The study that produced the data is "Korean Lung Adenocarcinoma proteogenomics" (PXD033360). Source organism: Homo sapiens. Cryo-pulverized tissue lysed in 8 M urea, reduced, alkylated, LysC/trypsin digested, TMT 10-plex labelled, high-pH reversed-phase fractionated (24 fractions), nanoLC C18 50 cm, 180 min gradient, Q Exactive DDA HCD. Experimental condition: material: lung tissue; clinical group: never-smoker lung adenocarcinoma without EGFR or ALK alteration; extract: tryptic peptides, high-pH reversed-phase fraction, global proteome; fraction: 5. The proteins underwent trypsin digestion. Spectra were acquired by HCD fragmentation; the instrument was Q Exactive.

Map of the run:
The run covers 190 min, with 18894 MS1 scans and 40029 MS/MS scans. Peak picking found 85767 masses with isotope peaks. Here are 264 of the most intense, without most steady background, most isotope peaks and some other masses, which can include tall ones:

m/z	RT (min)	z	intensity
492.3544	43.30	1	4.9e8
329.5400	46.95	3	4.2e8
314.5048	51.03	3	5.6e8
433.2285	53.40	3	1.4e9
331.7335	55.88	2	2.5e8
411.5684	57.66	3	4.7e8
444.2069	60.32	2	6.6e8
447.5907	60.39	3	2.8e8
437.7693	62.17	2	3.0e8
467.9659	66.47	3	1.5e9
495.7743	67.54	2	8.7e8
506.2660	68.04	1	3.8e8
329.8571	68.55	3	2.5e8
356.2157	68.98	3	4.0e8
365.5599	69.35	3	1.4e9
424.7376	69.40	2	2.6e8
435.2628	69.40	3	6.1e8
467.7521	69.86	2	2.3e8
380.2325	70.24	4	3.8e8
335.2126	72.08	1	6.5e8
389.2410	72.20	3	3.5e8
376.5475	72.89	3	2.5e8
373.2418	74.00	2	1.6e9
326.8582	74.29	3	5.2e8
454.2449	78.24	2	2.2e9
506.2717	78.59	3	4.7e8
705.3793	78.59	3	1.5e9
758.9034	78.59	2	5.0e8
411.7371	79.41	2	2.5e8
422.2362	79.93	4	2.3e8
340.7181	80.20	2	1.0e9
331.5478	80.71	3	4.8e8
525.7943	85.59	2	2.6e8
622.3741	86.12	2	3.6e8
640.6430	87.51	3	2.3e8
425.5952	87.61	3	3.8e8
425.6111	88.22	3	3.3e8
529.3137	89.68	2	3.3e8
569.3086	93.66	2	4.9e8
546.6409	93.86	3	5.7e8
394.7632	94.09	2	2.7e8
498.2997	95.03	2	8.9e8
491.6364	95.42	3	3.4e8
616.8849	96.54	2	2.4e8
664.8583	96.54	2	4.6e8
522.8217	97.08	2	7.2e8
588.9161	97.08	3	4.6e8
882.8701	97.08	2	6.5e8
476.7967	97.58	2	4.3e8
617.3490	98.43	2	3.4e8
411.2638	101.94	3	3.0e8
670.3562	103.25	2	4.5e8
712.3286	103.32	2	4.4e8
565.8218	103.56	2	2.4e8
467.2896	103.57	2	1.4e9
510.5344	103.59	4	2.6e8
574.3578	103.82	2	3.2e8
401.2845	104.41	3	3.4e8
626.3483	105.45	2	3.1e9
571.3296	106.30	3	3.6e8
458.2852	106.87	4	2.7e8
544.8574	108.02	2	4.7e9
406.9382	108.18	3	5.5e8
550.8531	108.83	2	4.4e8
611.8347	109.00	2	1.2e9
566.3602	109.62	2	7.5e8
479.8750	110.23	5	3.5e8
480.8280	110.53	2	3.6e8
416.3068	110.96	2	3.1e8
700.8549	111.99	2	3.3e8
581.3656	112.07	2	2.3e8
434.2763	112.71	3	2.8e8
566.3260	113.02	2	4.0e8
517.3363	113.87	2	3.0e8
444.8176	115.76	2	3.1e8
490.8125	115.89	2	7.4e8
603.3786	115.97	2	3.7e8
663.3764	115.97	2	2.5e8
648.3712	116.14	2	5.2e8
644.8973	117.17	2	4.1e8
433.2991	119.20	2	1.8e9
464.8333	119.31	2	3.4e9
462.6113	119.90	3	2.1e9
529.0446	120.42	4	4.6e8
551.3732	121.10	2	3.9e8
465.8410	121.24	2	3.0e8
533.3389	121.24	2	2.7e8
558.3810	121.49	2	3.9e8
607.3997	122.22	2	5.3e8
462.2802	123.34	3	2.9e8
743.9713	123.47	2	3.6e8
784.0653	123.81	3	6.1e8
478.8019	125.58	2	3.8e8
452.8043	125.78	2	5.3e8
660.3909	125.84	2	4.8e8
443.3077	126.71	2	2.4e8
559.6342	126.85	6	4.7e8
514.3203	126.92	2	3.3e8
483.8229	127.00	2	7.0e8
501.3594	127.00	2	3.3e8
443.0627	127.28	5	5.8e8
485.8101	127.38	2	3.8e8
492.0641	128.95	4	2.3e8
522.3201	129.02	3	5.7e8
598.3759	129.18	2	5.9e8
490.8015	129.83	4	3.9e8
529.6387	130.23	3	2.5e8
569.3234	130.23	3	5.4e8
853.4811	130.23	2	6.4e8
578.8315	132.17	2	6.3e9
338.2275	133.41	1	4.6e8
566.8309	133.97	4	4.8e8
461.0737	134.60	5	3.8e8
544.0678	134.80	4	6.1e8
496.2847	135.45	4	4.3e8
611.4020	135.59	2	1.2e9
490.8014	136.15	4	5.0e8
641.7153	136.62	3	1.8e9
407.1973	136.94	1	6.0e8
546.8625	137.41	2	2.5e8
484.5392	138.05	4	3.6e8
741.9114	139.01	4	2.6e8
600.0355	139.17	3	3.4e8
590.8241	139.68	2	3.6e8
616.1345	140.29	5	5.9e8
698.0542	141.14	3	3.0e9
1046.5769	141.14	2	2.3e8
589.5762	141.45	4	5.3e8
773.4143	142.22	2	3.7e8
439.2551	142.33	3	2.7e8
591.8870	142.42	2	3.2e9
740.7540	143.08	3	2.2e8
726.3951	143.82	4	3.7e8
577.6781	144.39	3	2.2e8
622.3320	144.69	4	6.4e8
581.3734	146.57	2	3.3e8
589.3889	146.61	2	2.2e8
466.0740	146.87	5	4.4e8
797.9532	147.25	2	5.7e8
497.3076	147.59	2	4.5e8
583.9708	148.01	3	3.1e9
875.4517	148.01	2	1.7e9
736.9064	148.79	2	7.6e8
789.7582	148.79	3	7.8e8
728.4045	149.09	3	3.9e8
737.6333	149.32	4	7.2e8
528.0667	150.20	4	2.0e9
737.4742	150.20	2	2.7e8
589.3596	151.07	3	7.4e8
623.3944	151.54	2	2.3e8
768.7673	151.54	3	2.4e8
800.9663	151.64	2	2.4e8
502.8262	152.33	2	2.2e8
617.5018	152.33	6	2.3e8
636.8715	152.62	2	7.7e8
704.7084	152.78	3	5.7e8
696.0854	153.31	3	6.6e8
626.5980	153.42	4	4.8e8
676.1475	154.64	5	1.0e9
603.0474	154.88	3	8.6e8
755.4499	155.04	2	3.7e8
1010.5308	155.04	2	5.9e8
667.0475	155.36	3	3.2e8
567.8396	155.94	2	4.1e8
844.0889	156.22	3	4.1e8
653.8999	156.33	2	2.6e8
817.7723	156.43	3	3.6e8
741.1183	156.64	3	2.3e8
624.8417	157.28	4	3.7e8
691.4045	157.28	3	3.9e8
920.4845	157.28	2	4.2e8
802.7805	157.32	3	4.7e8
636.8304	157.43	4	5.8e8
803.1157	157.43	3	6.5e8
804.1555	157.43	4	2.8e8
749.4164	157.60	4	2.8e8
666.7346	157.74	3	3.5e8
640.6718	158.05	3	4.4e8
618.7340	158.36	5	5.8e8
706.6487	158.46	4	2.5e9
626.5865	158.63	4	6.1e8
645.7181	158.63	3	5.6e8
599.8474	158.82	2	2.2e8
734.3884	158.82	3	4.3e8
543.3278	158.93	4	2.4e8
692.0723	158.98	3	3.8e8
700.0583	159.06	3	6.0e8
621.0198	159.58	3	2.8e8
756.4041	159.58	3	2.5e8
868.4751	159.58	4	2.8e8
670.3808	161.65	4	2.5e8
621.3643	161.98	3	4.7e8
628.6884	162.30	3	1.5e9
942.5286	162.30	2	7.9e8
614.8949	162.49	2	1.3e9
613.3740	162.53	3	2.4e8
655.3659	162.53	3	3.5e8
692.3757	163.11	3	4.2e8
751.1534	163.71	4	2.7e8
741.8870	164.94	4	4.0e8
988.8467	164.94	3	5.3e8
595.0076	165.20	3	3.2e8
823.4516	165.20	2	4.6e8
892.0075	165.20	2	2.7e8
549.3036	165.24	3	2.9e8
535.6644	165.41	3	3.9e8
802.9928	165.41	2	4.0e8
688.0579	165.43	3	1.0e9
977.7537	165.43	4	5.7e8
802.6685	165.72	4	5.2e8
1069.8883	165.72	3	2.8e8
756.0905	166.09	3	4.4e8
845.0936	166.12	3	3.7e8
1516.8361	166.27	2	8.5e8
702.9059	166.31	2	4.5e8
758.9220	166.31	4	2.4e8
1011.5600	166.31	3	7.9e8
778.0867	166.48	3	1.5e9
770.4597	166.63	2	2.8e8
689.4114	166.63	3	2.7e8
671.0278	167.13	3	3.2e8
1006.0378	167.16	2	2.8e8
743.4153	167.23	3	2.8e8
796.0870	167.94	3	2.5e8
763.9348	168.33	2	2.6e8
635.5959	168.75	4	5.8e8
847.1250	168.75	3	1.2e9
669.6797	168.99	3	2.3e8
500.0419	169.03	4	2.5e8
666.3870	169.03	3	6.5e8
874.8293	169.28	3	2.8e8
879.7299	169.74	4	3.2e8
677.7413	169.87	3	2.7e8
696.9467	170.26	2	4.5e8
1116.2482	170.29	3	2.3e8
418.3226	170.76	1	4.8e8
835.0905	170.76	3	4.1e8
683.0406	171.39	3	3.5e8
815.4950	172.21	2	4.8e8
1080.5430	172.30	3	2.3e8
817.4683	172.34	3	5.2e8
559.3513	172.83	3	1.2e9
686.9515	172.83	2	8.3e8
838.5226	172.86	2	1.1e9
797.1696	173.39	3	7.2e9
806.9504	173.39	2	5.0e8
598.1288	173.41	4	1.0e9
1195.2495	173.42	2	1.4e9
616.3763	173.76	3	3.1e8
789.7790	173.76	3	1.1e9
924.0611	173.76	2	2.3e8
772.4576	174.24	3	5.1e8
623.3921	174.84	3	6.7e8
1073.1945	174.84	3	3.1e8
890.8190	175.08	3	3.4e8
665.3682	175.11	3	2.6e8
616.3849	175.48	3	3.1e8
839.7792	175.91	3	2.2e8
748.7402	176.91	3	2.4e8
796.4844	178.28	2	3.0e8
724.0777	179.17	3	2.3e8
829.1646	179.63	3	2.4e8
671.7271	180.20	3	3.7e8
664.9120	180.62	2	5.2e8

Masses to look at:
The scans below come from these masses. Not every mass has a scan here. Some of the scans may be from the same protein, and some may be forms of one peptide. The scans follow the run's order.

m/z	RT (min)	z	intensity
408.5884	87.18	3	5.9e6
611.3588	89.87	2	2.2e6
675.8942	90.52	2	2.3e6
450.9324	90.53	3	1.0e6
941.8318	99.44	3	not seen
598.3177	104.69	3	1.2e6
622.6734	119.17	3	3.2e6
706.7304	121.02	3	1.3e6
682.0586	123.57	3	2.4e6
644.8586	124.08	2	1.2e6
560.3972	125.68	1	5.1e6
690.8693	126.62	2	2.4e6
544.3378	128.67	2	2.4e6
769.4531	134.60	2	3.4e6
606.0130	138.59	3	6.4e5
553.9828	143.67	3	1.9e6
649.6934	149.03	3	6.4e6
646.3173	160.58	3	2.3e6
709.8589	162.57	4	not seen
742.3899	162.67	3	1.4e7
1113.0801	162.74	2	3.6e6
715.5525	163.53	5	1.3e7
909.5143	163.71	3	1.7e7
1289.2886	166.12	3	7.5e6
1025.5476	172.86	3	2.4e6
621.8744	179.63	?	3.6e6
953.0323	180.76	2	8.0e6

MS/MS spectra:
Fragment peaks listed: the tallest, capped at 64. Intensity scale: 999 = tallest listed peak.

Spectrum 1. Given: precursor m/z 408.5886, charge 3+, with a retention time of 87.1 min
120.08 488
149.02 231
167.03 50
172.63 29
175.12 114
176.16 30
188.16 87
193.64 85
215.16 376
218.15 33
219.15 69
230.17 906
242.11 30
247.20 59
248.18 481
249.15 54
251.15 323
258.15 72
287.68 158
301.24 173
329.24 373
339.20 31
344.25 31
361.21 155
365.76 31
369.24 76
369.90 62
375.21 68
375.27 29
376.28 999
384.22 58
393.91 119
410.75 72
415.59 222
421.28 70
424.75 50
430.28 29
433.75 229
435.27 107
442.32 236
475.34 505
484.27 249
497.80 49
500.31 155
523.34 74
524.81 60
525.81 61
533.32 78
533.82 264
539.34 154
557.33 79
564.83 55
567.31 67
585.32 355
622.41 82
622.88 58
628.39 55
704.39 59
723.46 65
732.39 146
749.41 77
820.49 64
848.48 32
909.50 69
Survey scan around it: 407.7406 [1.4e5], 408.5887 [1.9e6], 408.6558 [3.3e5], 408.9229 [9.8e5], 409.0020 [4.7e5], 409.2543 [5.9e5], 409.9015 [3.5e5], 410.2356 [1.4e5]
Matched peaks: none made
Possible identities: unidentified

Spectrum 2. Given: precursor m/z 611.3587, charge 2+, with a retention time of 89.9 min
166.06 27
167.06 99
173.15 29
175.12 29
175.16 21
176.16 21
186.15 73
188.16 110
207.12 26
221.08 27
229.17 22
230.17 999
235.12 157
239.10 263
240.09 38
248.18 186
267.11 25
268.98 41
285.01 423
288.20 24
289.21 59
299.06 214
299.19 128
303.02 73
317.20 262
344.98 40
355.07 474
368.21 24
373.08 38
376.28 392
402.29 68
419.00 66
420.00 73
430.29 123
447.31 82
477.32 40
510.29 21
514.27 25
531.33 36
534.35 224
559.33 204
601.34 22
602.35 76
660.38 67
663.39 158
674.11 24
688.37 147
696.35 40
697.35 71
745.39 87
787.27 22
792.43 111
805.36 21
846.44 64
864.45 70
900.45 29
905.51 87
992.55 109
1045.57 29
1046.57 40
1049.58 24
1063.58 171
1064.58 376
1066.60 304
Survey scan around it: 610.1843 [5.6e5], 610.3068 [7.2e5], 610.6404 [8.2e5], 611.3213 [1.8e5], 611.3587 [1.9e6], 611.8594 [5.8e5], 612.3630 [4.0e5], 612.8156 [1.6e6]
Matched peaks: 230.17 is intact tag; 289.21 is a1; 317.20 is b1; 376.28 is y1; 402.29 is a2; 430.29 is b2; 477.32 is y2; 531.33 is a3; 534.35 is y3; 559.33 is b3; 602.35 is p-H2O++; 660.38 is a4; 663.39 is y4; 688.37 is b4; 745.39 is b5; 792.43 is y5; 846.44 is b6; 905.51 is y6
Possible identities: {"(+229.16)-SLEEGTK(+229.16)": "almost certain, 99%"}
Protein: Beta-adducin (ADD2, P35612) (or a close relative)

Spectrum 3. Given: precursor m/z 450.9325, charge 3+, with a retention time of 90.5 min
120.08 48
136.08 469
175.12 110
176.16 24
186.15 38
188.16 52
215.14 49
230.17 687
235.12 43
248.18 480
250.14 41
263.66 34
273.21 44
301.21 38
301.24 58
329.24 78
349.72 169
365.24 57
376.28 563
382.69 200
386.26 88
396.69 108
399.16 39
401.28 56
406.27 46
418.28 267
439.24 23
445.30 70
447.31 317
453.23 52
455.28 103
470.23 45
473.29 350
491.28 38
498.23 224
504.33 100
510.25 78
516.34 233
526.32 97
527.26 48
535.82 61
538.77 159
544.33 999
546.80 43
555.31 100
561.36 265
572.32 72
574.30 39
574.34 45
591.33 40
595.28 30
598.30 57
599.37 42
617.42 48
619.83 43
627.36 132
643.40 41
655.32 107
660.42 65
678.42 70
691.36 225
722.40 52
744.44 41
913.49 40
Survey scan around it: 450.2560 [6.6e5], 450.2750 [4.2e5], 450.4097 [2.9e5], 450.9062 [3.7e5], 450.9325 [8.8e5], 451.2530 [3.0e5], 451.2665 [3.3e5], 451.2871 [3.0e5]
Matched peaks: 230.17 is intact tag; 301.24 is a1; 329.24 is b1; 376.28 is y1; 386.26 is b2; 445.30 is a3; 447.31 is y2; 455.28 is b3-H2O; 473.29 is b3; 516.34 is a4; 526.32 is b4-H2O; 544.33 is b4; 561.36 is y3; 627.36 is b5-CH4SO; 643.40 is y4-NH3; 660.42 is y4; 691.36 is b5
Possible identities: {"(+229.16)-VGSAM(+15.99)VNAK(+229.16)": "almost certain, 99%"}
Protein: Coagulation factor XIII A chain (F13A1, P00488)

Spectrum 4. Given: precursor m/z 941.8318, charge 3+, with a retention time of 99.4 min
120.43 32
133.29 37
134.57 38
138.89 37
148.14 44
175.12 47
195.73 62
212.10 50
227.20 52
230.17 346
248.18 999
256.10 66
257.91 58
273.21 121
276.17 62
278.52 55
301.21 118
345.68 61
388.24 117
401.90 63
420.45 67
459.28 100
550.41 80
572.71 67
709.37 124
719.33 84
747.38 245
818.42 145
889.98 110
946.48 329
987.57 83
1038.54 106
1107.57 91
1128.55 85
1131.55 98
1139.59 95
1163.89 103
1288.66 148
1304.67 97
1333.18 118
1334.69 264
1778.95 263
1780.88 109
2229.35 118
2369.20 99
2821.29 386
Matched peaks: none made
Possible identities: no peptide assigned

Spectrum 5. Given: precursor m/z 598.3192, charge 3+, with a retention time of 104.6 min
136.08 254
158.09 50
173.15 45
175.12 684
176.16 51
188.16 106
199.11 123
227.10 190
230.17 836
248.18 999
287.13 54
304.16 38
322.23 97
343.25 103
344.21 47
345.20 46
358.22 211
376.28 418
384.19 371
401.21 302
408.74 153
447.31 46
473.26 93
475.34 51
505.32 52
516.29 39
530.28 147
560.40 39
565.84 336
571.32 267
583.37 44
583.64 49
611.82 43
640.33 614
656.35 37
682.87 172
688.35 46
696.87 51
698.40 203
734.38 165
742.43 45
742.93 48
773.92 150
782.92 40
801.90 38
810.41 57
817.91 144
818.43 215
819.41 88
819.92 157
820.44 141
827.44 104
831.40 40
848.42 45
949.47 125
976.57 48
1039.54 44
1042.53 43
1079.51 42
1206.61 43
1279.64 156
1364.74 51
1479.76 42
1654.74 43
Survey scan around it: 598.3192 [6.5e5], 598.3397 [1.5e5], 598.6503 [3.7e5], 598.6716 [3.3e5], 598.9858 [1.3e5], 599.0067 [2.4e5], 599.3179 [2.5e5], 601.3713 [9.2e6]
Matched peaks: 136.08 is imm. Y; 158.09 is y1-NH3; 175.12 is y1; 199.11 is internal PQ(+0.98)-CO; 227.10 is internal PQ(+0.98); 230.17 is intact tag; 287.13 is y2-NH3; 304.16 is y2; 343.25 is b1; 358.22 is b4++; 384.19 is y3-NH3; 401.21 is y3; 530.28 is b7++; 571.32 is y5; 583.37 is b3-NH3; 611.82 is b8++; 640.33 is b9++; 696.87 is b10++; 698.40 is b4-NH3; 734.38 is y6; 827.44 is b5-NH3; 831.40 is y7-NH3; 848.42 is y7; 949.47 is y8; 1042.53 is b7-NH3; 1279.64 is b9
Possible identities: {"(+229.16)-LTRDETNYGIPQ(+0.98)R": "almost certain, 99%"}
Protein: Small ribosomal subunit protein RACK1 (RACK1, P63244)

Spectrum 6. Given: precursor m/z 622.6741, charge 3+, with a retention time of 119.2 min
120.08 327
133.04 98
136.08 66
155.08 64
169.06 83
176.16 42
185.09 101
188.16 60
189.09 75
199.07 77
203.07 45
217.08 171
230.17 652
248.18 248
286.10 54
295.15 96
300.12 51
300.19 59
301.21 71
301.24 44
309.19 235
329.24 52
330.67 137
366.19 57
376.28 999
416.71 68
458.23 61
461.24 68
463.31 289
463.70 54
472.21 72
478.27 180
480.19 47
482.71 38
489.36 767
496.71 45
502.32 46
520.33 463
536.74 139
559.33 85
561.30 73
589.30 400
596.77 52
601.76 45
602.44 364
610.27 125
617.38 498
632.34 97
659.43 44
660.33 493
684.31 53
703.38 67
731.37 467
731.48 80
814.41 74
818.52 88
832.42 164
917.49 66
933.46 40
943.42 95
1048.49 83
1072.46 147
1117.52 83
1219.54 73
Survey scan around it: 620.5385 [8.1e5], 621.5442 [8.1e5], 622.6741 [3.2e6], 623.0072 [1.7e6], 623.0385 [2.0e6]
Matched peaks: 133.04 is imm. C(cam); 189.09 is internal TD-CO; 199.07 is internal TD-H2O; 203.07 is internal DS; 217.08 is internal TD; 230.17 is intact tag; 301.21 is b1; 376.28 is y1; 461.24 is b2; 489.36 is y2; 561.30 is a3; 589.30 is b3; 602.44 is y3; 632.34 is a4; 660.33 is b4; 703.38 is a5; 731.37 is b5; 814.41 is b6-H2O; 818.52 is y5; 832.42 is b6; 933.46 is b7; 1048.49 is b8; 1117.52 is b9-H2O
Possible identities: {"(+229.16)-AC(+57.02)QAATTDSELLK(+229.16)": "almost certain, 99%"}
Protein: Talin-2 (TLN2, Q9Y4G6)

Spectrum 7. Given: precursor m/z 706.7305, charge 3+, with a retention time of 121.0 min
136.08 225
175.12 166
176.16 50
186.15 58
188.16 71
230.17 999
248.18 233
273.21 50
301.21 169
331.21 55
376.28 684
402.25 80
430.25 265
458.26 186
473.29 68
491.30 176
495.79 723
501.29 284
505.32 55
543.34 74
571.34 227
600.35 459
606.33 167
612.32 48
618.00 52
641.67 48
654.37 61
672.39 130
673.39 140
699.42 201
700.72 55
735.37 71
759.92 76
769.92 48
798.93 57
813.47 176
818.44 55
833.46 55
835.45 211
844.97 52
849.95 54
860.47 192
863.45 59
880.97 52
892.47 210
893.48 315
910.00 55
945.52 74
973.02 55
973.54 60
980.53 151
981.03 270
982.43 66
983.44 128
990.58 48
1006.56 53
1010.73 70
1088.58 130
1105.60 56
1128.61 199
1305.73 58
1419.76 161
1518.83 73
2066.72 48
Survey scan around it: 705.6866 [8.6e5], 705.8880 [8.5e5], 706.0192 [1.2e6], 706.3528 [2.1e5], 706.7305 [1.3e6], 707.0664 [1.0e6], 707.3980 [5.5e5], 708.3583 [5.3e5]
Matched peaks: 230.17 is intact tag; 273.21 is a1; 301.21 is b1; 331.21 is y3++; 376.28 is y1; 402.25 is a2; 430.25 is b2; 473.29 is a3; 495.79 is y6++; 501.29 is b3; 505.32 is y2; 600.35 is b4; 699.42 is b5; 700.72 is p-H2O+++; 759.92 is y11++; 798.93 is b13-NH3++; 813.47 is b6; 844.97 is y13++; 860.47 is y5-NH3; 863.45 is b14-NH3++; 990.58 is y6; 1088.58 is y7-NH3; 1105.60 is y7; 1128.61 is b9; 1305.73 is y9; 1419.76 is y10; 1518.83 is y11
Possible identities: {"(+229.16)-AEAVVNTVDISEREK(+229.16)": "almost certain, 99%"}
Protein: pre-rRNA 2'-O-ribose RNA methyltransferase FTSJ3 (FTSJ3, Q8IY81)

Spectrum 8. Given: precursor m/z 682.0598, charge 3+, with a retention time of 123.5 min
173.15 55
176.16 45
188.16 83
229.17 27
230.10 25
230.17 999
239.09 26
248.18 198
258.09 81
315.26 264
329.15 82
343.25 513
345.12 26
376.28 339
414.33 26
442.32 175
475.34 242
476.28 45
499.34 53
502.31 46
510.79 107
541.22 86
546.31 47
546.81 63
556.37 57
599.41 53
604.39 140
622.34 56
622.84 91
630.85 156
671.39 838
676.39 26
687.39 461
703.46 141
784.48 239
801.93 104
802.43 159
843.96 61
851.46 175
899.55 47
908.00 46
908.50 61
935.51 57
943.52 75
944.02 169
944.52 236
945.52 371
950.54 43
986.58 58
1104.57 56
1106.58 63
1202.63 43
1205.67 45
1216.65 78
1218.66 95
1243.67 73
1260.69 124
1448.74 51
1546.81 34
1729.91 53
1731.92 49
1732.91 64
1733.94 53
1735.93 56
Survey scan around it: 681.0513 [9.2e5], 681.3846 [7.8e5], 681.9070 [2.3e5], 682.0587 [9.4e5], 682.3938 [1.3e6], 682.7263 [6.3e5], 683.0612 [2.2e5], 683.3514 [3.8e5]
Matched peaks: 230.10 is internal PC(+57.02)-CO; 230.17 is intact tag; 258.09 is internal PC(+57.02); 315.26 is a1; 329.15 is internal VGGD; 343.25 is b1; 345.12 is internal PC(+57.02)S; 376.28 is y1; 414.33 is a2; 442.32 is b2; 475.34 is y2; 499.34 is b3; 502.31 is y7++; 556.37 is b4; 604.39 is y3; 622.34 is y9-NH3++; 630.85 is y9++; 671.39 is b5; 676.39 is p-NH3+++; 687.39 is y10++; 703.46 is y4; 784.48 is b6; 801.93 is y13++; 802.43 is y13++ isotope; 851.46 is y14++; 899.55 is y6-NH3; 986.58 is y7-NH3; 1243.67 is y9-NH3; 1260.69 is y9
Possible identities: {"(+229.16)-LVGGDIPC(+57.02)SGRVEVK(+229.16)": "almost certain, 99%"}
Protein: Scavenger receptor cysteine-rich type 1 protein M130 (CD163, Q86VB7)

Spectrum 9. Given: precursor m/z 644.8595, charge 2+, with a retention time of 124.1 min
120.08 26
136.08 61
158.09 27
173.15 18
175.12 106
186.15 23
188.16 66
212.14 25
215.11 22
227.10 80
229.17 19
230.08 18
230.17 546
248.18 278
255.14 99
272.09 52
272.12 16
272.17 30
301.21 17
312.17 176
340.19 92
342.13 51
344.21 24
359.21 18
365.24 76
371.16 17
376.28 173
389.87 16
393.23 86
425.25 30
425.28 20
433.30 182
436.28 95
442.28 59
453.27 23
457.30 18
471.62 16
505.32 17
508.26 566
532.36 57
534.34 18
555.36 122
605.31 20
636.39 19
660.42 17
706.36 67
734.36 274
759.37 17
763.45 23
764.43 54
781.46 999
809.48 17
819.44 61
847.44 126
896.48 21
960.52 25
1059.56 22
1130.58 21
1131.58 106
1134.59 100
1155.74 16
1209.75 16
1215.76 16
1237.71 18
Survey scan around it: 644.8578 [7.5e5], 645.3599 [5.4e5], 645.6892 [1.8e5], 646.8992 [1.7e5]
Matched peaks: 136.08 is imm. Y; 158.09 is y1-NH3; 175.12 is y1; 227.10 is internal PE; 230.17 is intact tag; 255.14 is y2-NH3; 272.17 is y2; 312.17 is y3-NH3; 340.19 is internal PEI; 342.13 is internal DPE; 365.24 is a1; 393.23 is b1; 425.25 is y4-NH3; 442.28 is y4; 453.27 is internal PEII; 508.26 is b2; 555.36 is y5; 605.31 is b3; 706.36 is a4; 734.36 is b4; 763.45 is y7-H2O; 764.43 is y7-NH3; 781.46 is y7; 819.44 is a5; 847.44 is b5; 896.48 is y8; 960.52 is b6
Possible identities: {"(+229.16)-YDPEIIGPR": "almost certain, 99%"}
Protein: Copper-transporting ATPase 1 (ATP7A, Q04656)

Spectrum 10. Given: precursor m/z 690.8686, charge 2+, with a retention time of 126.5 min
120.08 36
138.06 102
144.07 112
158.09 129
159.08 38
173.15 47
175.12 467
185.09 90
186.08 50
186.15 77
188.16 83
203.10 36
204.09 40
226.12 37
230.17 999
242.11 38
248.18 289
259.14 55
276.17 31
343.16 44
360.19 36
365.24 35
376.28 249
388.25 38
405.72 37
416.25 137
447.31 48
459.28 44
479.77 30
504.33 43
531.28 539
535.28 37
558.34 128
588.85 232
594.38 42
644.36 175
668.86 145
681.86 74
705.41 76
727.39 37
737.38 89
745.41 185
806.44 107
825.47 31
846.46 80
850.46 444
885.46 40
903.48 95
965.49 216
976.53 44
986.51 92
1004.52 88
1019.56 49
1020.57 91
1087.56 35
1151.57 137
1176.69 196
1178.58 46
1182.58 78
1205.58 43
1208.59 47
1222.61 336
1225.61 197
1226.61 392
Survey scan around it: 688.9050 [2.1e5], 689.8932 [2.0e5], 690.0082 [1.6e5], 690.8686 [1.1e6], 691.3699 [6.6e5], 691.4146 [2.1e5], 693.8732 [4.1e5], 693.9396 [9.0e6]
Matched peaks: 158.09 is y1-NH3; 175.12 is y1; 230.17 is intact tag; 259.14 is y2-NH3; 276.17 is y2; 360.19 is y3-NH3; 388.25 is a1; 416.25 is b1; 531.28 is b2; 535.28 is y5; 644.36 is b3; 681.86 is p-H2O++; 737.38 is y7; 745.41 is b4; 846.46 is b5; 850.46 is y8; 885.46 is b6-H2O; 903.48 is b6; 965.49 is y9; 976.53 is a7; 986.51 is b7-H2O; 1004.52 is b7; 1087.56 is b8-H2O
Possible identities: {"(+229.16)-WDLTTGTTTR": "almost certain, 99%"}
Protein: Small ribosomal subunit protein RACK1 (RACK1, P63244)

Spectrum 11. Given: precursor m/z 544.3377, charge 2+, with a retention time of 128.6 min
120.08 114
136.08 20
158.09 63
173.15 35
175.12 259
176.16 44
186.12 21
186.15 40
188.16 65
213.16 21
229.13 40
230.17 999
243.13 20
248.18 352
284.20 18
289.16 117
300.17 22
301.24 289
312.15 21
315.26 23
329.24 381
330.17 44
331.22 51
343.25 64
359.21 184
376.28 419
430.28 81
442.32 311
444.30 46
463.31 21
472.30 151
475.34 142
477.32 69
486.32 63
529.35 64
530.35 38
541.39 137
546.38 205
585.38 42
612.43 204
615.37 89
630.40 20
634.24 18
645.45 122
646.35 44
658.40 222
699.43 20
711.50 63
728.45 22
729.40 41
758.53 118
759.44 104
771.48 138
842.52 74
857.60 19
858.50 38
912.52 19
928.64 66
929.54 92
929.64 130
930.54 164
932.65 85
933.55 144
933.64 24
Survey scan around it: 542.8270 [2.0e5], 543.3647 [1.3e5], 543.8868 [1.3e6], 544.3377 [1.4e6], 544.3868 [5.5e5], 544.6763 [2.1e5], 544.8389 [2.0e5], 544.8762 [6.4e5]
Matched peaks: 158.09 is y1-NH3; 175.12 is y1; 229.13 is y2-NH3; 230.17 is intact tag; 300.17 is y3-NH3; 301.24 is a1; 312.15 is internal LSE-H2O; 329.24 is b1; 330.17 is internal LSE; 430.28 is y4; 442.32 is b2; 529.35 is b3; 630.40 is a4; 646.35 is y6; 658.40 is b4; 759.44 is y7; 771.48 is b5; 842.52 is b6
Possible identities: {"(+229.16)-VLSELAAR": "almost certain, 99%"}
Protein: Uncharacterized protein CXorf38 (CXorf38, Q8TB03)

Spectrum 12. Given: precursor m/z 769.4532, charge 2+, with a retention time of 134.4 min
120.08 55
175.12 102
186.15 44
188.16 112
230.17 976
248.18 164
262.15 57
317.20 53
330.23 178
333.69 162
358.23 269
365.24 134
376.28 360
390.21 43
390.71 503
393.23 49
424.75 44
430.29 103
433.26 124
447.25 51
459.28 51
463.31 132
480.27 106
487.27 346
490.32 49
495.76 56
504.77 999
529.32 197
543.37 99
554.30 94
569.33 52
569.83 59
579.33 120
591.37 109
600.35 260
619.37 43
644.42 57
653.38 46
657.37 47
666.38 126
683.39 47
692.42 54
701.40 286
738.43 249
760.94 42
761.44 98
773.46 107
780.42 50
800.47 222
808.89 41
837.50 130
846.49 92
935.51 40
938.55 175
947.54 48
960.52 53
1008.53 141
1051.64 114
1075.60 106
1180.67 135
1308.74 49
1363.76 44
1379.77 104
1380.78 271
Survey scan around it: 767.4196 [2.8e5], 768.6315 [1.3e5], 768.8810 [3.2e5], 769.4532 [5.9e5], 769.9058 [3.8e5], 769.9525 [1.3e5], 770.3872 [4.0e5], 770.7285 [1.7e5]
Matched peaks: 120.08 is imm. F; 230.17 is intact tag; 330.23 is a1; 358.23 is b1; 376.28 is y1; 459.28 is a2; 463.31 is y2; 487.27 is b2; 591.37 is y3; 600.35 is b3; 683.39 is b4-H2O; 701.40 is b4; 738.43 is y4; 760.94 is p-NH3++; 800.47 is b5; 837.50 is y5; 938.55 is y6; 947.54 is b6; 1051.64 is y7; 1075.60 is b7; 1180.67 is y8
Possible identities: {"(+229.16)-QELTVFQSK(+229.16)": "almost certain, 99%"}
Protein: Talin-2 (TLN2, Q9Y4G6)

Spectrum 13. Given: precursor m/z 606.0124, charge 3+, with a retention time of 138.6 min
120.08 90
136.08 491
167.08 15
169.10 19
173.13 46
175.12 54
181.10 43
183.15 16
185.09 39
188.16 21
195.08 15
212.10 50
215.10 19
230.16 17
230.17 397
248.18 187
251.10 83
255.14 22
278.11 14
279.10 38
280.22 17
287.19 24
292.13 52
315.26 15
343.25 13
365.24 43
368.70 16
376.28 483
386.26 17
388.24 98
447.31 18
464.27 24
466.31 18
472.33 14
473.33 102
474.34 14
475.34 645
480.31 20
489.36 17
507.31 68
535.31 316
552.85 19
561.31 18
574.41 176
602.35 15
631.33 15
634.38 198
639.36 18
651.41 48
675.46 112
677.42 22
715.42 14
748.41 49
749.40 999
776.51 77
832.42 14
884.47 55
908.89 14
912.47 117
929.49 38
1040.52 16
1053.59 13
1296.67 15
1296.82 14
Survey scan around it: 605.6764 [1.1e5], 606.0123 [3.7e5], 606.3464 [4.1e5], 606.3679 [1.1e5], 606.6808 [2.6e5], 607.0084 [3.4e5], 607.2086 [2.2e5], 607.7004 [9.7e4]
Matched peaks: 120.08 is imm. F; 136.08 is imm. Y; 215.10 is internal VD; 230.17 is intact tag; 251.10 is internal DY-CO; 279.10 is internal DY; 287.19 is b1; 292.13 is internal YQ; 376.28 is y1; 388.24 is b2; 475.34 is y2; 507.31 is a3; 535.31 is b3; 574.41 is y3; 634.38 is b4; 675.46 is y4; 749.40 is b5; 776.51 is y5; 884.47 is a6; 912.47 is b6; 1040.52 is b7
Possible identities: {"(+229.16)-GTFVDYQTTVVK(+229.16)": "almost certain, 99%"}
Protein: Talin-2 (TLN2, Q9Y4G6)

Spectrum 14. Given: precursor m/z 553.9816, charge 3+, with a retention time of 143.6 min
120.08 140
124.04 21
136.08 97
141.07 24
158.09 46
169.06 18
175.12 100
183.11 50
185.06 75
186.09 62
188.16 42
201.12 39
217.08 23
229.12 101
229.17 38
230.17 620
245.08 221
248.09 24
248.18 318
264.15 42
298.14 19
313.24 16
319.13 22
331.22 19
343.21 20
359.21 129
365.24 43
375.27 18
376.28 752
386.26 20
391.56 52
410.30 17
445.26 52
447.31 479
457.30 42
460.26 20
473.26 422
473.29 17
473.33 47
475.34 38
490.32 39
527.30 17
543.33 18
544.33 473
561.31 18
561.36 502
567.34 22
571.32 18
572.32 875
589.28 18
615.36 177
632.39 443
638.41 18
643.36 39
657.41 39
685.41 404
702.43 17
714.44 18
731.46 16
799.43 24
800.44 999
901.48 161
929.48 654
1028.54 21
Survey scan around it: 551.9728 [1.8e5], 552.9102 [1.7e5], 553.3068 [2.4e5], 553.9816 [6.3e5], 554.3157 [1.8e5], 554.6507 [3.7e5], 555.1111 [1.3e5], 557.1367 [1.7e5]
Matched peaks: 158.09 is internal AN-CO; 186.09 is internal AN; 201.12 is internal LD-CO; 217.08 is internal DE-CO; 229.12 is internal LD; 230.17 is intact tag; 245.08 is internal DE; 331.22 is a1; 359.21 is b1; 376.28 is y1; 445.26 is a2; 447.31 is y2; 473.26 is b2; 544.33 is a3; 561.36 is y3; 572.32 is b3; 615.36 is y4-NH3; 632.39 is y4; 657.41 is a4; 685.41 is b4; 714.44 is y5-NH3; 731.46 is y5; 800.44 is b5; 901.48 is a6; 929.48 is b6; 1028.54 is b7
Possible identities: {"(+229.16)-ENVLDEVANAK(+229.16)": "almost certain, 99%"}
Protein: Sterile alpha motif domain-containing protein 9-like (SAMD9L, Q8IVG5)

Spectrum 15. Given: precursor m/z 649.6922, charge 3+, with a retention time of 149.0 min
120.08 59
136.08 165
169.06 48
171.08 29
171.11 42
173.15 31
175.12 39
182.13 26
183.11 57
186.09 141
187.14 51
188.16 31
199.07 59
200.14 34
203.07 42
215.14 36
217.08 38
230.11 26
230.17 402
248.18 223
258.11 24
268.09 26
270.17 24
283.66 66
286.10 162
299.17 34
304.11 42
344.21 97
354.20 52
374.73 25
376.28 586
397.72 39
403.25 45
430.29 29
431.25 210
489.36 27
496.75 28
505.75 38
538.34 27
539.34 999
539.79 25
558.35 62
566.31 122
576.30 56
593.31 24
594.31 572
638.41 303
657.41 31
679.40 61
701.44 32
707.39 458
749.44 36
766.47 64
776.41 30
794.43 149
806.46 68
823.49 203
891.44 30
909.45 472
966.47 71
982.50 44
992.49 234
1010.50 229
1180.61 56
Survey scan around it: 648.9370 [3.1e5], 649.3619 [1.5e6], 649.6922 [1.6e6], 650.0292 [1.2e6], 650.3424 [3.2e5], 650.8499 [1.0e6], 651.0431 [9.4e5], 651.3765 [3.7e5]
Matched peaks: 136.08 is imm. Y; 171.11 is internal LG; 186.09 is internal GQ; 187.14 is internal TL-CO; 199.07 is internal DT-H2O; 203.07 is internal SD; 215.14 is internal TL; 217.08 is internal DT; 230.17 is intact tag; 270.17 is y2++; 286.10 is internal SDT-H2O; 299.17 is internal LGQ; 304.11 is internal SDT; 344.21 is b1; 376.28 is y1; 403.25 is a2; 431.25 is b2; 539.34 is y2; 566.31 is a3; 576.30 is b3-H2O; 594.31 is b3; 638.41 is y3; 679.40 is a4; 707.39 is b4; 749.44 is y4-NH3; 766.47 is y4; 776.41 is b5-H2O; 794.43 is b5; 806.46 is y5-NH3; 823.49 is y5; 891.44 is b6-H2O; 909.45 is b6; 982.50 is a7; 992.49 is b7-H2O; 1010.50 is b7; 1180.61 is b9
Possible identities: {"(+229.16)-NSYISDTLGQVYK(+229.16) picked at isotope +1": "almost certain, 99%"}
Protein: Sterile alpha motif domain-containing protein 9-like (SAMD9L, Q8IVG5) (or a close relative)

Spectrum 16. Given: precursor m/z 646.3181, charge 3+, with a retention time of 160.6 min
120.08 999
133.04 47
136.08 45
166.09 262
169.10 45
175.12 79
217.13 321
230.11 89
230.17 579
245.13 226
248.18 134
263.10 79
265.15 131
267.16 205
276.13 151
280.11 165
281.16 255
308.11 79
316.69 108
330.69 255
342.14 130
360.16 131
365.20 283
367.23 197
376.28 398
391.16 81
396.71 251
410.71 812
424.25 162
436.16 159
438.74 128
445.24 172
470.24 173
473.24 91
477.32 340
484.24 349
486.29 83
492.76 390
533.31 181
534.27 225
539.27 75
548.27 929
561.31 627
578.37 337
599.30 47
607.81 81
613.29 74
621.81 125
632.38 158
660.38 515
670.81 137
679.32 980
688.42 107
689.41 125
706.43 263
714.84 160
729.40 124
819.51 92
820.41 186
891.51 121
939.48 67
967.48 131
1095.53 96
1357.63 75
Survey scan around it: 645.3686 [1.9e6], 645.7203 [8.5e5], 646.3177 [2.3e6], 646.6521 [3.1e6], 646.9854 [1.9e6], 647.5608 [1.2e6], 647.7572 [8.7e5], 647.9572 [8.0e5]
Matched peaks: 120.08 is imm. F; 133.04 is imm. C(cam); 166.09 is y1; 169.10 is internal AP; 217.13 is internal PF-CO; 230.17 is intact tag; 245.13 is internal PF; 263.10 is internal FD; 265.15 is y2; 276.13 is internal FQ; 280.11 is internal C(+57.02)F-CO; 281.16 is b3++; 308.11 is internal C(+57.02)F; 330.69 is b4++; 367.23 is b1; 391.16 is internal QFD; 410.71 is b5++; 424.25 is b2; 436.16 is internal C(+57.02)FQ; 484.24 is b6++; 533.31 is a3; 539.27 is b7-H2O++; 548.27 is b7++; 561.31 is b3; 613.29 is b8-NH3++; 621.81 is b8++; 632.38 is a4; 660.38 is b4; 670.81 is b9-NH3++; 679.32 is b9++; 714.84 is b10++; 820.41 is b5; 939.48 is a6; 967.48 is b6; 1095.53 is b7; 1357.63 is b9
Possible identities: {"(+229.16)-HGHVC(+57.02)FQFDAPFVF": "almost certain, 99%"}
Protein: Coagulation factor XIII A chain (F13A1, P00488)

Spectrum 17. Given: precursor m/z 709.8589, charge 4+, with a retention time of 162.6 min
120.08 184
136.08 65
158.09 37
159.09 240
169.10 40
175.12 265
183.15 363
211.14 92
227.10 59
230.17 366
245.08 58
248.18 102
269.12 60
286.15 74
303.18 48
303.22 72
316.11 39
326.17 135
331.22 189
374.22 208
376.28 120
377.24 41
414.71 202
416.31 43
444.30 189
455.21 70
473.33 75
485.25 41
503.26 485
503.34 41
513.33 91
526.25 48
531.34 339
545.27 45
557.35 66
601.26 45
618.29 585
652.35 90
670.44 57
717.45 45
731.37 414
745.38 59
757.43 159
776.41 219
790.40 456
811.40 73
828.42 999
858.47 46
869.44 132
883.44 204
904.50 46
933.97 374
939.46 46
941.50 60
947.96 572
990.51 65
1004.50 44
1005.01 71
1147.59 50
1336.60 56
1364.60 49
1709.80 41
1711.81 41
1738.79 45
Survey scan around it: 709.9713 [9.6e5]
Matched peaks: 120.08 is imm. F; 158.09 is y1-NH3; 159.09 is imm. W; 175.12 is y1; 183.15 is internal LP-CO; 211.14 is internal LP; 227.10 is internal PE; 230.17 is intact tag; 245.08 is internal DE; 286.15 is y2-NH3; 303.18 is y2; 303.22 is a1; 316.11 is internal DEA; 326.17 is internal PLD; 331.22 is b1; 374.22 is y3; 414.71 is y7++; 416.31 is a2; 444.30 is b2; 455.21 is internal PLDE; 485.25 is y4-H2O; 503.26 is y4; 503.34 is a3; 513.33 is b3-H2O; 526.25 is internal PLDEA; 531.34 is b3; 601.26 is y5-NH3; 618.29 is y5; 652.35 is b9++; 731.37 is y6; 757.43 is b5; 790.40 is b11++; 811.40 is y7-NH3; 828.42 is y7; 883.44 is b12++; 904.50 is b6; 939.46 is b13-NH3++; 941.50 is y8; 947.96 is b13++; 1004.50 is b14++; 1005.01 is b14++ isotope; 1147.59 is b8
Possible identities: {"(+229.16)-TLSPEFNERFEWELPLDEAQR picked at isotope +1": "almost certain, 99%"}
Protein: Extended synaptotagmin-1 (ESYT1, Q9BSJ8)

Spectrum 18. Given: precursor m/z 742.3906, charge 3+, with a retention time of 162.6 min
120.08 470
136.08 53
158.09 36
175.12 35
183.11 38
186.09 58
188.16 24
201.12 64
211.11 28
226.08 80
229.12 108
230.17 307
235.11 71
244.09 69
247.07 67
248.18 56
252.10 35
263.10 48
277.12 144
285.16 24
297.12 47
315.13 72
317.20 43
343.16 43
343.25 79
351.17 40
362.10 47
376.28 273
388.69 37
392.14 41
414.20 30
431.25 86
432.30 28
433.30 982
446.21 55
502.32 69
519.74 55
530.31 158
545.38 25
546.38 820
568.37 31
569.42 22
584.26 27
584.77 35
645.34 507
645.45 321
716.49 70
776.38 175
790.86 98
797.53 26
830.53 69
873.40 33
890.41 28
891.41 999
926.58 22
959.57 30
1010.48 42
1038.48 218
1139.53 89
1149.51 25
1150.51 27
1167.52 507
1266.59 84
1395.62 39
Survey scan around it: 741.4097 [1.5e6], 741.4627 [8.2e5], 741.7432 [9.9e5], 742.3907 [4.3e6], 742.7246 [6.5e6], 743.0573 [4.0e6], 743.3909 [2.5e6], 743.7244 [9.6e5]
Matched peaks: 120.08 is imm. F; 158.09 is internal NA-CO; 186.09 is internal NA; 201.12 is internal EV-CO; 211.11 is internal EV-H2O; 226.08 is internal EN-H2O; 229.12 is internal EV; 230.17 is intact tag; 235.11 is internal DF-CO; 244.09 is internal EN; 247.07 is internal DM; 263.10 is internal DF; 277.12 is internal FE; 285.16 is internal NAV; 297.12 is internal ENA-H2O; 315.13 is internal ENA; 317.20 is b1; 343.16 is internal VEN; 362.10 is internal DMD; 376.28 is y1; 392.14 is internal DFE; 414.20 is internal VENA; 431.25 is b2; 433.30 is y2; 502.32 is a3; 530.31 is b3; 546.38 is y3; 645.34 is b4; 645.45 is y4; 716.49 is y5; 776.38 is b5; 830.53 is y6; 873.40 is b6-H2O; 891.41 is b6; 959.57 is y7; 1010.48 is a7; 1038.48 is b7; 1139.53 is a8; 1149.51 is b8-H2O; 1150.51 is b8-H2O isotope; 1167.52 is b8; 1266.59 is b9; 1395.62 is b10
Possible identities: {"(+229.16)-SNVDMDFEVENAVLGK(+229.16)": "almost certain, 99%"}
Protein: Coagulation factor XIII A chain (F13A1, P00488)

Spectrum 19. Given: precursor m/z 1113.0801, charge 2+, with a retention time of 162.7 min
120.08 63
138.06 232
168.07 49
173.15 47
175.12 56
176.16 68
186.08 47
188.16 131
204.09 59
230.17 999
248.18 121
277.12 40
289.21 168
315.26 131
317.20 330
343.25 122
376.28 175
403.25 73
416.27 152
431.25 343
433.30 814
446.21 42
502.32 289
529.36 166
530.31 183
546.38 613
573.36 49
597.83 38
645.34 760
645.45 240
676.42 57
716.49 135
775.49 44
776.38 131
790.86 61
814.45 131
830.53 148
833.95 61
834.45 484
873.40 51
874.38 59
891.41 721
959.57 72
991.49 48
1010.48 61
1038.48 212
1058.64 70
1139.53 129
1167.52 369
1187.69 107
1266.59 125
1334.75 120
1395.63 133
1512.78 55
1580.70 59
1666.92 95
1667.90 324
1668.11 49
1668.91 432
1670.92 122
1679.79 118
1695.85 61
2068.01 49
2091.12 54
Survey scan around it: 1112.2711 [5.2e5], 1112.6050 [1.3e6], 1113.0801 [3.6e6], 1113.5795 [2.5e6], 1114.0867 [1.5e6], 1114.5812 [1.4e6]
Same neutral mass as scan 18, at another charge and at about the same time. The peaks in common include scan 18's b10, y1, y2, y3, y4, y5, y6 and y7.
Matched peaks: 120.08 is imm. F; 230.17 is intact tag; 277.12 is internal FE; 289.21 is a1; 317.20 is b1; 376.28 is y1; 403.25 is a2; 416.27 is y2-NH3; 431.25 is b2; 433.30 is y2; 502.32 is a3; 529.36 is y3-NH3; 530.31 is b3; 546.38 is y3; 645.34 is b4; 645.45 is y4; 716.49 is y5; 776.38 is b5; 830.53 is y6; 873.40 is b6-H2O; 874.38 is b6-NH3; 891.41 is b6; 959.57 is y7; 1010.48 is a7; 1038.48 is b7; 1058.64 is y8; 1139.53 is a8; 1167.52 is b8; 1187.69 is y9; 1266.59 is b9; 1334.75 is y10; 1395.63 is b10; 1580.70 is b12; 1679.79 is b13; 1695.85 is y13
Possible identities: {"(+229.16)-SNVDMDFEVENAVLGK(+229.16)": "almost certain, 99%"}
Protein: Coagulation factor XIII A chain (F13A1, P00488)

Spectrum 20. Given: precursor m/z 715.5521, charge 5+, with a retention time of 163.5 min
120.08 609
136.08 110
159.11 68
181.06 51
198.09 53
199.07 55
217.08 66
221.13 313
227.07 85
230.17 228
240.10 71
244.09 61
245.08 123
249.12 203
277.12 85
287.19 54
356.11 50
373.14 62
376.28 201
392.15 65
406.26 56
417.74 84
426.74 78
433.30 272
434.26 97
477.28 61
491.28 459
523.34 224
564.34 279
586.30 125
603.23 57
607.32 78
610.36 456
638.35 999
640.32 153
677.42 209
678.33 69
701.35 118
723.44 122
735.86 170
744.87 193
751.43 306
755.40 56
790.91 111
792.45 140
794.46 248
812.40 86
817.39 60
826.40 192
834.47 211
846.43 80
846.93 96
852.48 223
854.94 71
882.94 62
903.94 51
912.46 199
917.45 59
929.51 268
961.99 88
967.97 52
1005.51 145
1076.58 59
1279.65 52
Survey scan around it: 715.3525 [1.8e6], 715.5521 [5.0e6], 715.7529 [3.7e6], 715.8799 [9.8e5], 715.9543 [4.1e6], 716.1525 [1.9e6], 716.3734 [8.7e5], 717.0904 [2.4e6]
Matched peaks: 120.08 is imm. F; 217.08 is internal ED-CO; 221.13 is internal TF-CO; 227.07 is internal ED-H2O; 230.17 is intact tag; 244.09 is internal DQ; 245.08 is internal ED; 249.12 is internal TF; 277.12 is internal FE; 287.19 is b1; 373.14 is internal DEQ; 376.28 is y1; 392.15 is internal FED; 406.26 is a2; 433.30 is y2; 434.26 is b2; 491.28 is b3; 564.34 is y3; 607.32 is y8++; 610.36 is a4; 638.35 is b4; 677.42 is y4; 723.44 is a5; 751.43 is b5; 792.45 is y5; 834.47 is b6-H2O; 852.48 is b6; 929.51 is y6; 1076.58 is y7
Possible identities: {"(+229.16)-GFGFITFEDEQSVDQAVNM(+15.99)HFHDIMGK(+229.16)": "almost certain, 99%"}
Protein: DAZ-associated protein 1 (DAZAP1, Q96EP5)

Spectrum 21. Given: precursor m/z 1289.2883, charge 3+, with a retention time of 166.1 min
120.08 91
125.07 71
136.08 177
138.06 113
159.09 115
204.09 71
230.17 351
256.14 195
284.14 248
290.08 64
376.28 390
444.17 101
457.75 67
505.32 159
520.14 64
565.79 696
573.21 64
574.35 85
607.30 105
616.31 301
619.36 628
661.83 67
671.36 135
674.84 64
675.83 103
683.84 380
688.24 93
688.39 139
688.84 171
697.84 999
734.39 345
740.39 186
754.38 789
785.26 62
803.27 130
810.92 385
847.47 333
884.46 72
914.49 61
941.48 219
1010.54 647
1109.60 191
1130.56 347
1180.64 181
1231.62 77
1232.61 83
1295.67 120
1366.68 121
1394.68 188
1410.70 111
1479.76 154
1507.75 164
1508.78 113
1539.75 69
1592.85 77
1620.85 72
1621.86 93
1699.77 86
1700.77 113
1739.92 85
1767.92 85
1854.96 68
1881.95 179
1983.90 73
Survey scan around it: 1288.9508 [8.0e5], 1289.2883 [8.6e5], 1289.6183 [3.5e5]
Matched peaks: 120.08 is imm. F; 136.08 is imm. Y; 159.09 is imm. W; 230.17 is intact tag; 256.14 is internal PW-CO; 284.14 is internal PW; 290.08 is internal C(+57.02)E; 376.28 is y1; 444.17 is internal PWC(+57.02); 457.75 is b6++; 505.32 is y2; 520.14 is internal C(+57.02)EDD; 565.79 is b8++; 573.21 is internal PWC(+57.02)E; 574.35 is b3; 607.30 is b9-H2O++; 616.31 is b9++; 619.36 is y3; 671.36 is b4-NH3; 688.24 is internal PWC(+57.02)ED; 688.39 is b4; 688.84 is b10-H2O++; 697.84 is b10++; 734.39 is y4; 754.38 is b11++; 803.27 is internal PWC(+57.02)EDD; 810.92 is b12++; 847.47 is y5; 884.46 is b13++; 914.49 is b6; 941.48 is b14++; 1010.54 is y6; 1109.60 is y7; 1130.56 is b8; 1180.64 is y8; 1231.62 is b9; 1232.61 is b9 isotope; 1295.67 is y9; 1366.68 is a10; 1394.68 is b10; 1410.70 is y10; 1479.76 is a11; 1507.75 is b11; 1539.75 is y11; 1592.85 is a12; 1620.85 is b12; 1621.86 is b12 isotope; 1699.77 is y12; 1700.77 is y12 isotope; 1739.92 is a13; 1767.92 is b13; 1881.95 is b14
Possible identities: {"(+229.16)-TSRNPETDTYILFNPWC(+57.02)EDDAVYLDNEK(+229.16) picked at isotope +2": "almost certain, 99%"}
Protein: Coagulation factor XIII A chain (F13A1, P00488)

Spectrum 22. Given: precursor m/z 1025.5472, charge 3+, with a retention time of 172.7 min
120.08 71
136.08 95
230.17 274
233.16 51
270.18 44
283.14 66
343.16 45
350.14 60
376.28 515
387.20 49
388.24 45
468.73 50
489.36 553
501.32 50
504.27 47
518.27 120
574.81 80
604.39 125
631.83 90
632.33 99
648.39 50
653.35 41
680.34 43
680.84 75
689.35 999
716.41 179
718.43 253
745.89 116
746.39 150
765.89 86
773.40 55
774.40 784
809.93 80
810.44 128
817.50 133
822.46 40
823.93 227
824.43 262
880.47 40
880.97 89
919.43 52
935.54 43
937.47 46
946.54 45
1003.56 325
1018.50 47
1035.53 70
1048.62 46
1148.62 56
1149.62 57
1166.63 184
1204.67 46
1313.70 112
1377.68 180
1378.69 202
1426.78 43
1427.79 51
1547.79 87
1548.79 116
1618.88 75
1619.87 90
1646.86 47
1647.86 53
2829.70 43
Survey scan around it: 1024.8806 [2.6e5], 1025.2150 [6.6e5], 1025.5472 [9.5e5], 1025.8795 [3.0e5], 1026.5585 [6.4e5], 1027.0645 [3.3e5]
Matched peaks: 120.08 is imm. F; 136.08 is imm. Y; 230.17 is intact tag; 270.18 is internal IGV; 343.16 is internal LND; 350.14 is internal YGE; 376.28 is y1; 387.20 is b4++; 468.73 is b5++; 489.36 is y2; 518.27 is b6++; 574.81 is b7++; 604.39 is y3; 631.83 is b8++; 632.33 is b8++ isotope; 680.34 is b9-H2O++; 680.84 is b9-NH3++; 689.35 is b9++; 718.43 is y4; 745.89 is b10++; 746.39 is b10++ isotope; 765.89 is b11-NH3++; 773.40 is b4; 774.40 is b11++; 810.44 is y19+++; 817.50 is y5; 823.93 is b12++; 824.43 is b12++ isotope; 880.47 is b13++; 880.97 is b13++ isotope; 919.43 is b5-NH3; 946.54 is y6; 1003.56 is y7; 1018.50 is b6-NH3; 1035.53 is b6; 1148.62 is b7; 1149.62 is b7 isotope; 1166.63 is y8; 1313.70 is y9; 1377.68 is b9; 1378.69 is b9 isotope; 1426.78 is y10; 1427.79 is y10 isotope; 1547.79 is b11; 1548.79 is b11 isotope; 1646.86 is b12; 1647.86 is b12 isotope
Possible identities: {"(+229.16)-EREEYVLNDIGVIFYGEVNDIK(+229.16) picked at isotope +2": "almost certain, 99%"}
Protein: Coagulation factor XIII A chain (F13A1, P00488)

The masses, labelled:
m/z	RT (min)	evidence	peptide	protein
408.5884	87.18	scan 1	unassigned	-
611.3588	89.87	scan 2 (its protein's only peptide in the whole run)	(+229.16)-SLEEGTK(+229.16)	ADD2 (or a close relative) (rests on one peptide)
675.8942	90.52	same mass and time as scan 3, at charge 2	(+229.16)-VGSAM(+15.99)VNAK(+229.16)	F13A1
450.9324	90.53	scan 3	(+229.16)-VGSAM(+15.99)VNAK(+229.16)	F13A1
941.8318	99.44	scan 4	unassigned	-
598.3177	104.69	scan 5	(+229.16)-LTRDETNYGIPQ(+0.98)R	RACK1
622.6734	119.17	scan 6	(+229.16)-AC(+57.02)QAATTDSELLK(+229.16)	TLN2
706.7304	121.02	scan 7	(+229.16)-AEAVVNTVDISEREK(+229.16)	FTSJ3
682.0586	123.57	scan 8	(+229.16)-LVGGDIPC(+57.02)SGRVEVK(+229.16)	CD163
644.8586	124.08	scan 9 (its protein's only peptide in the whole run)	(+229.16)-YDPEIIGPR	ATP7A (rests on one peptide)
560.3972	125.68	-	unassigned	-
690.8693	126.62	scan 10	(+229.16)-WDLTTGTTTR	RACK1
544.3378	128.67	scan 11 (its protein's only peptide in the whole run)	(+229.16)-VLSELAAR	CXorf38 (rests on one peptide)
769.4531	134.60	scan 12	(+229.16)-QELTVFQSK(+229.16)	TLN2
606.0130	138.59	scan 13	(+229.16)-GTFVDYQTTVVK(+229.16)	TLN2
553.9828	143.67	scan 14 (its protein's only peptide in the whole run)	(+229.16)-ENVLDEVANAK(+229.16)	SAMD9L (rests on one peptide)
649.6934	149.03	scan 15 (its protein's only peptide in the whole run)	(+229.16)-NSYISDTLGQVYK(+229.16) picked at isotope +1	SAMD9L (or a close relative) (rests on one peptide)
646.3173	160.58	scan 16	(+229.16)-HGHVC(+57.02)FQFDAPFVF	F13A1
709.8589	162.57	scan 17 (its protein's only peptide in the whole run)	(+229.16)-TLSPEFNERFEWELPLDEAQR picked at isotope +1	ESYT1 (rests on one peptide)
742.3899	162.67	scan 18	(+229.16)-SNVDMDFEVENAVLGK(+229.16)	F13A1
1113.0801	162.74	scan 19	(+229.16)-SNVDMDFEVENAVLGK(+229.16)	F13A1
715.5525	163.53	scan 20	(+229.16)-GFGFITFEDEQSVDQAVNM(+15.99)HFHDIMGK(+229.16)	DAZAP1
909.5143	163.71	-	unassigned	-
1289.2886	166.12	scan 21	(+229.16)-TSRNPETDTYILFNPWC(+57.02)EDDAVYLDNEK(+229.16) picked at isotope +2	F13A1
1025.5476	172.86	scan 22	(+229.16)-EREEYVLNDIGVIFYGEVNDIK(+229.16) picked at isotope +2	F13A1
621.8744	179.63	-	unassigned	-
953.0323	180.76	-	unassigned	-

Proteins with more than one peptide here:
- Scans 3, 16, 18, 19, 21 and 22: 5 peptides of Coagulation factor XIII A chain (F13A1, P00488). These scans cover residues 173-222, 262-270, 420-433 and 517-532 of its 732 residues.
- Scans 5 and 10: 2 peptides of Small ribosomal subunit protein RACK1 (RACK1, P63244). These scans cover residues 45-57 and 90-99 of its 317 residues.
- Scans 6, 12 and 13: 3 peptides of Talin-2 (TLN2, Q9Y4G6). These scans cover residues 756-768, 1849-1860 and 2156-2164 of its 2542 residues.
- Scans 14 and 15: 2 peptides of Sterile alpha motif domain-containing protein 9-like (SAMD9L, Q8IVG5). These scans cover residues 139-149 and 1116-1128 of its 1584 residues. 1 of the peptides could also come from a close relative.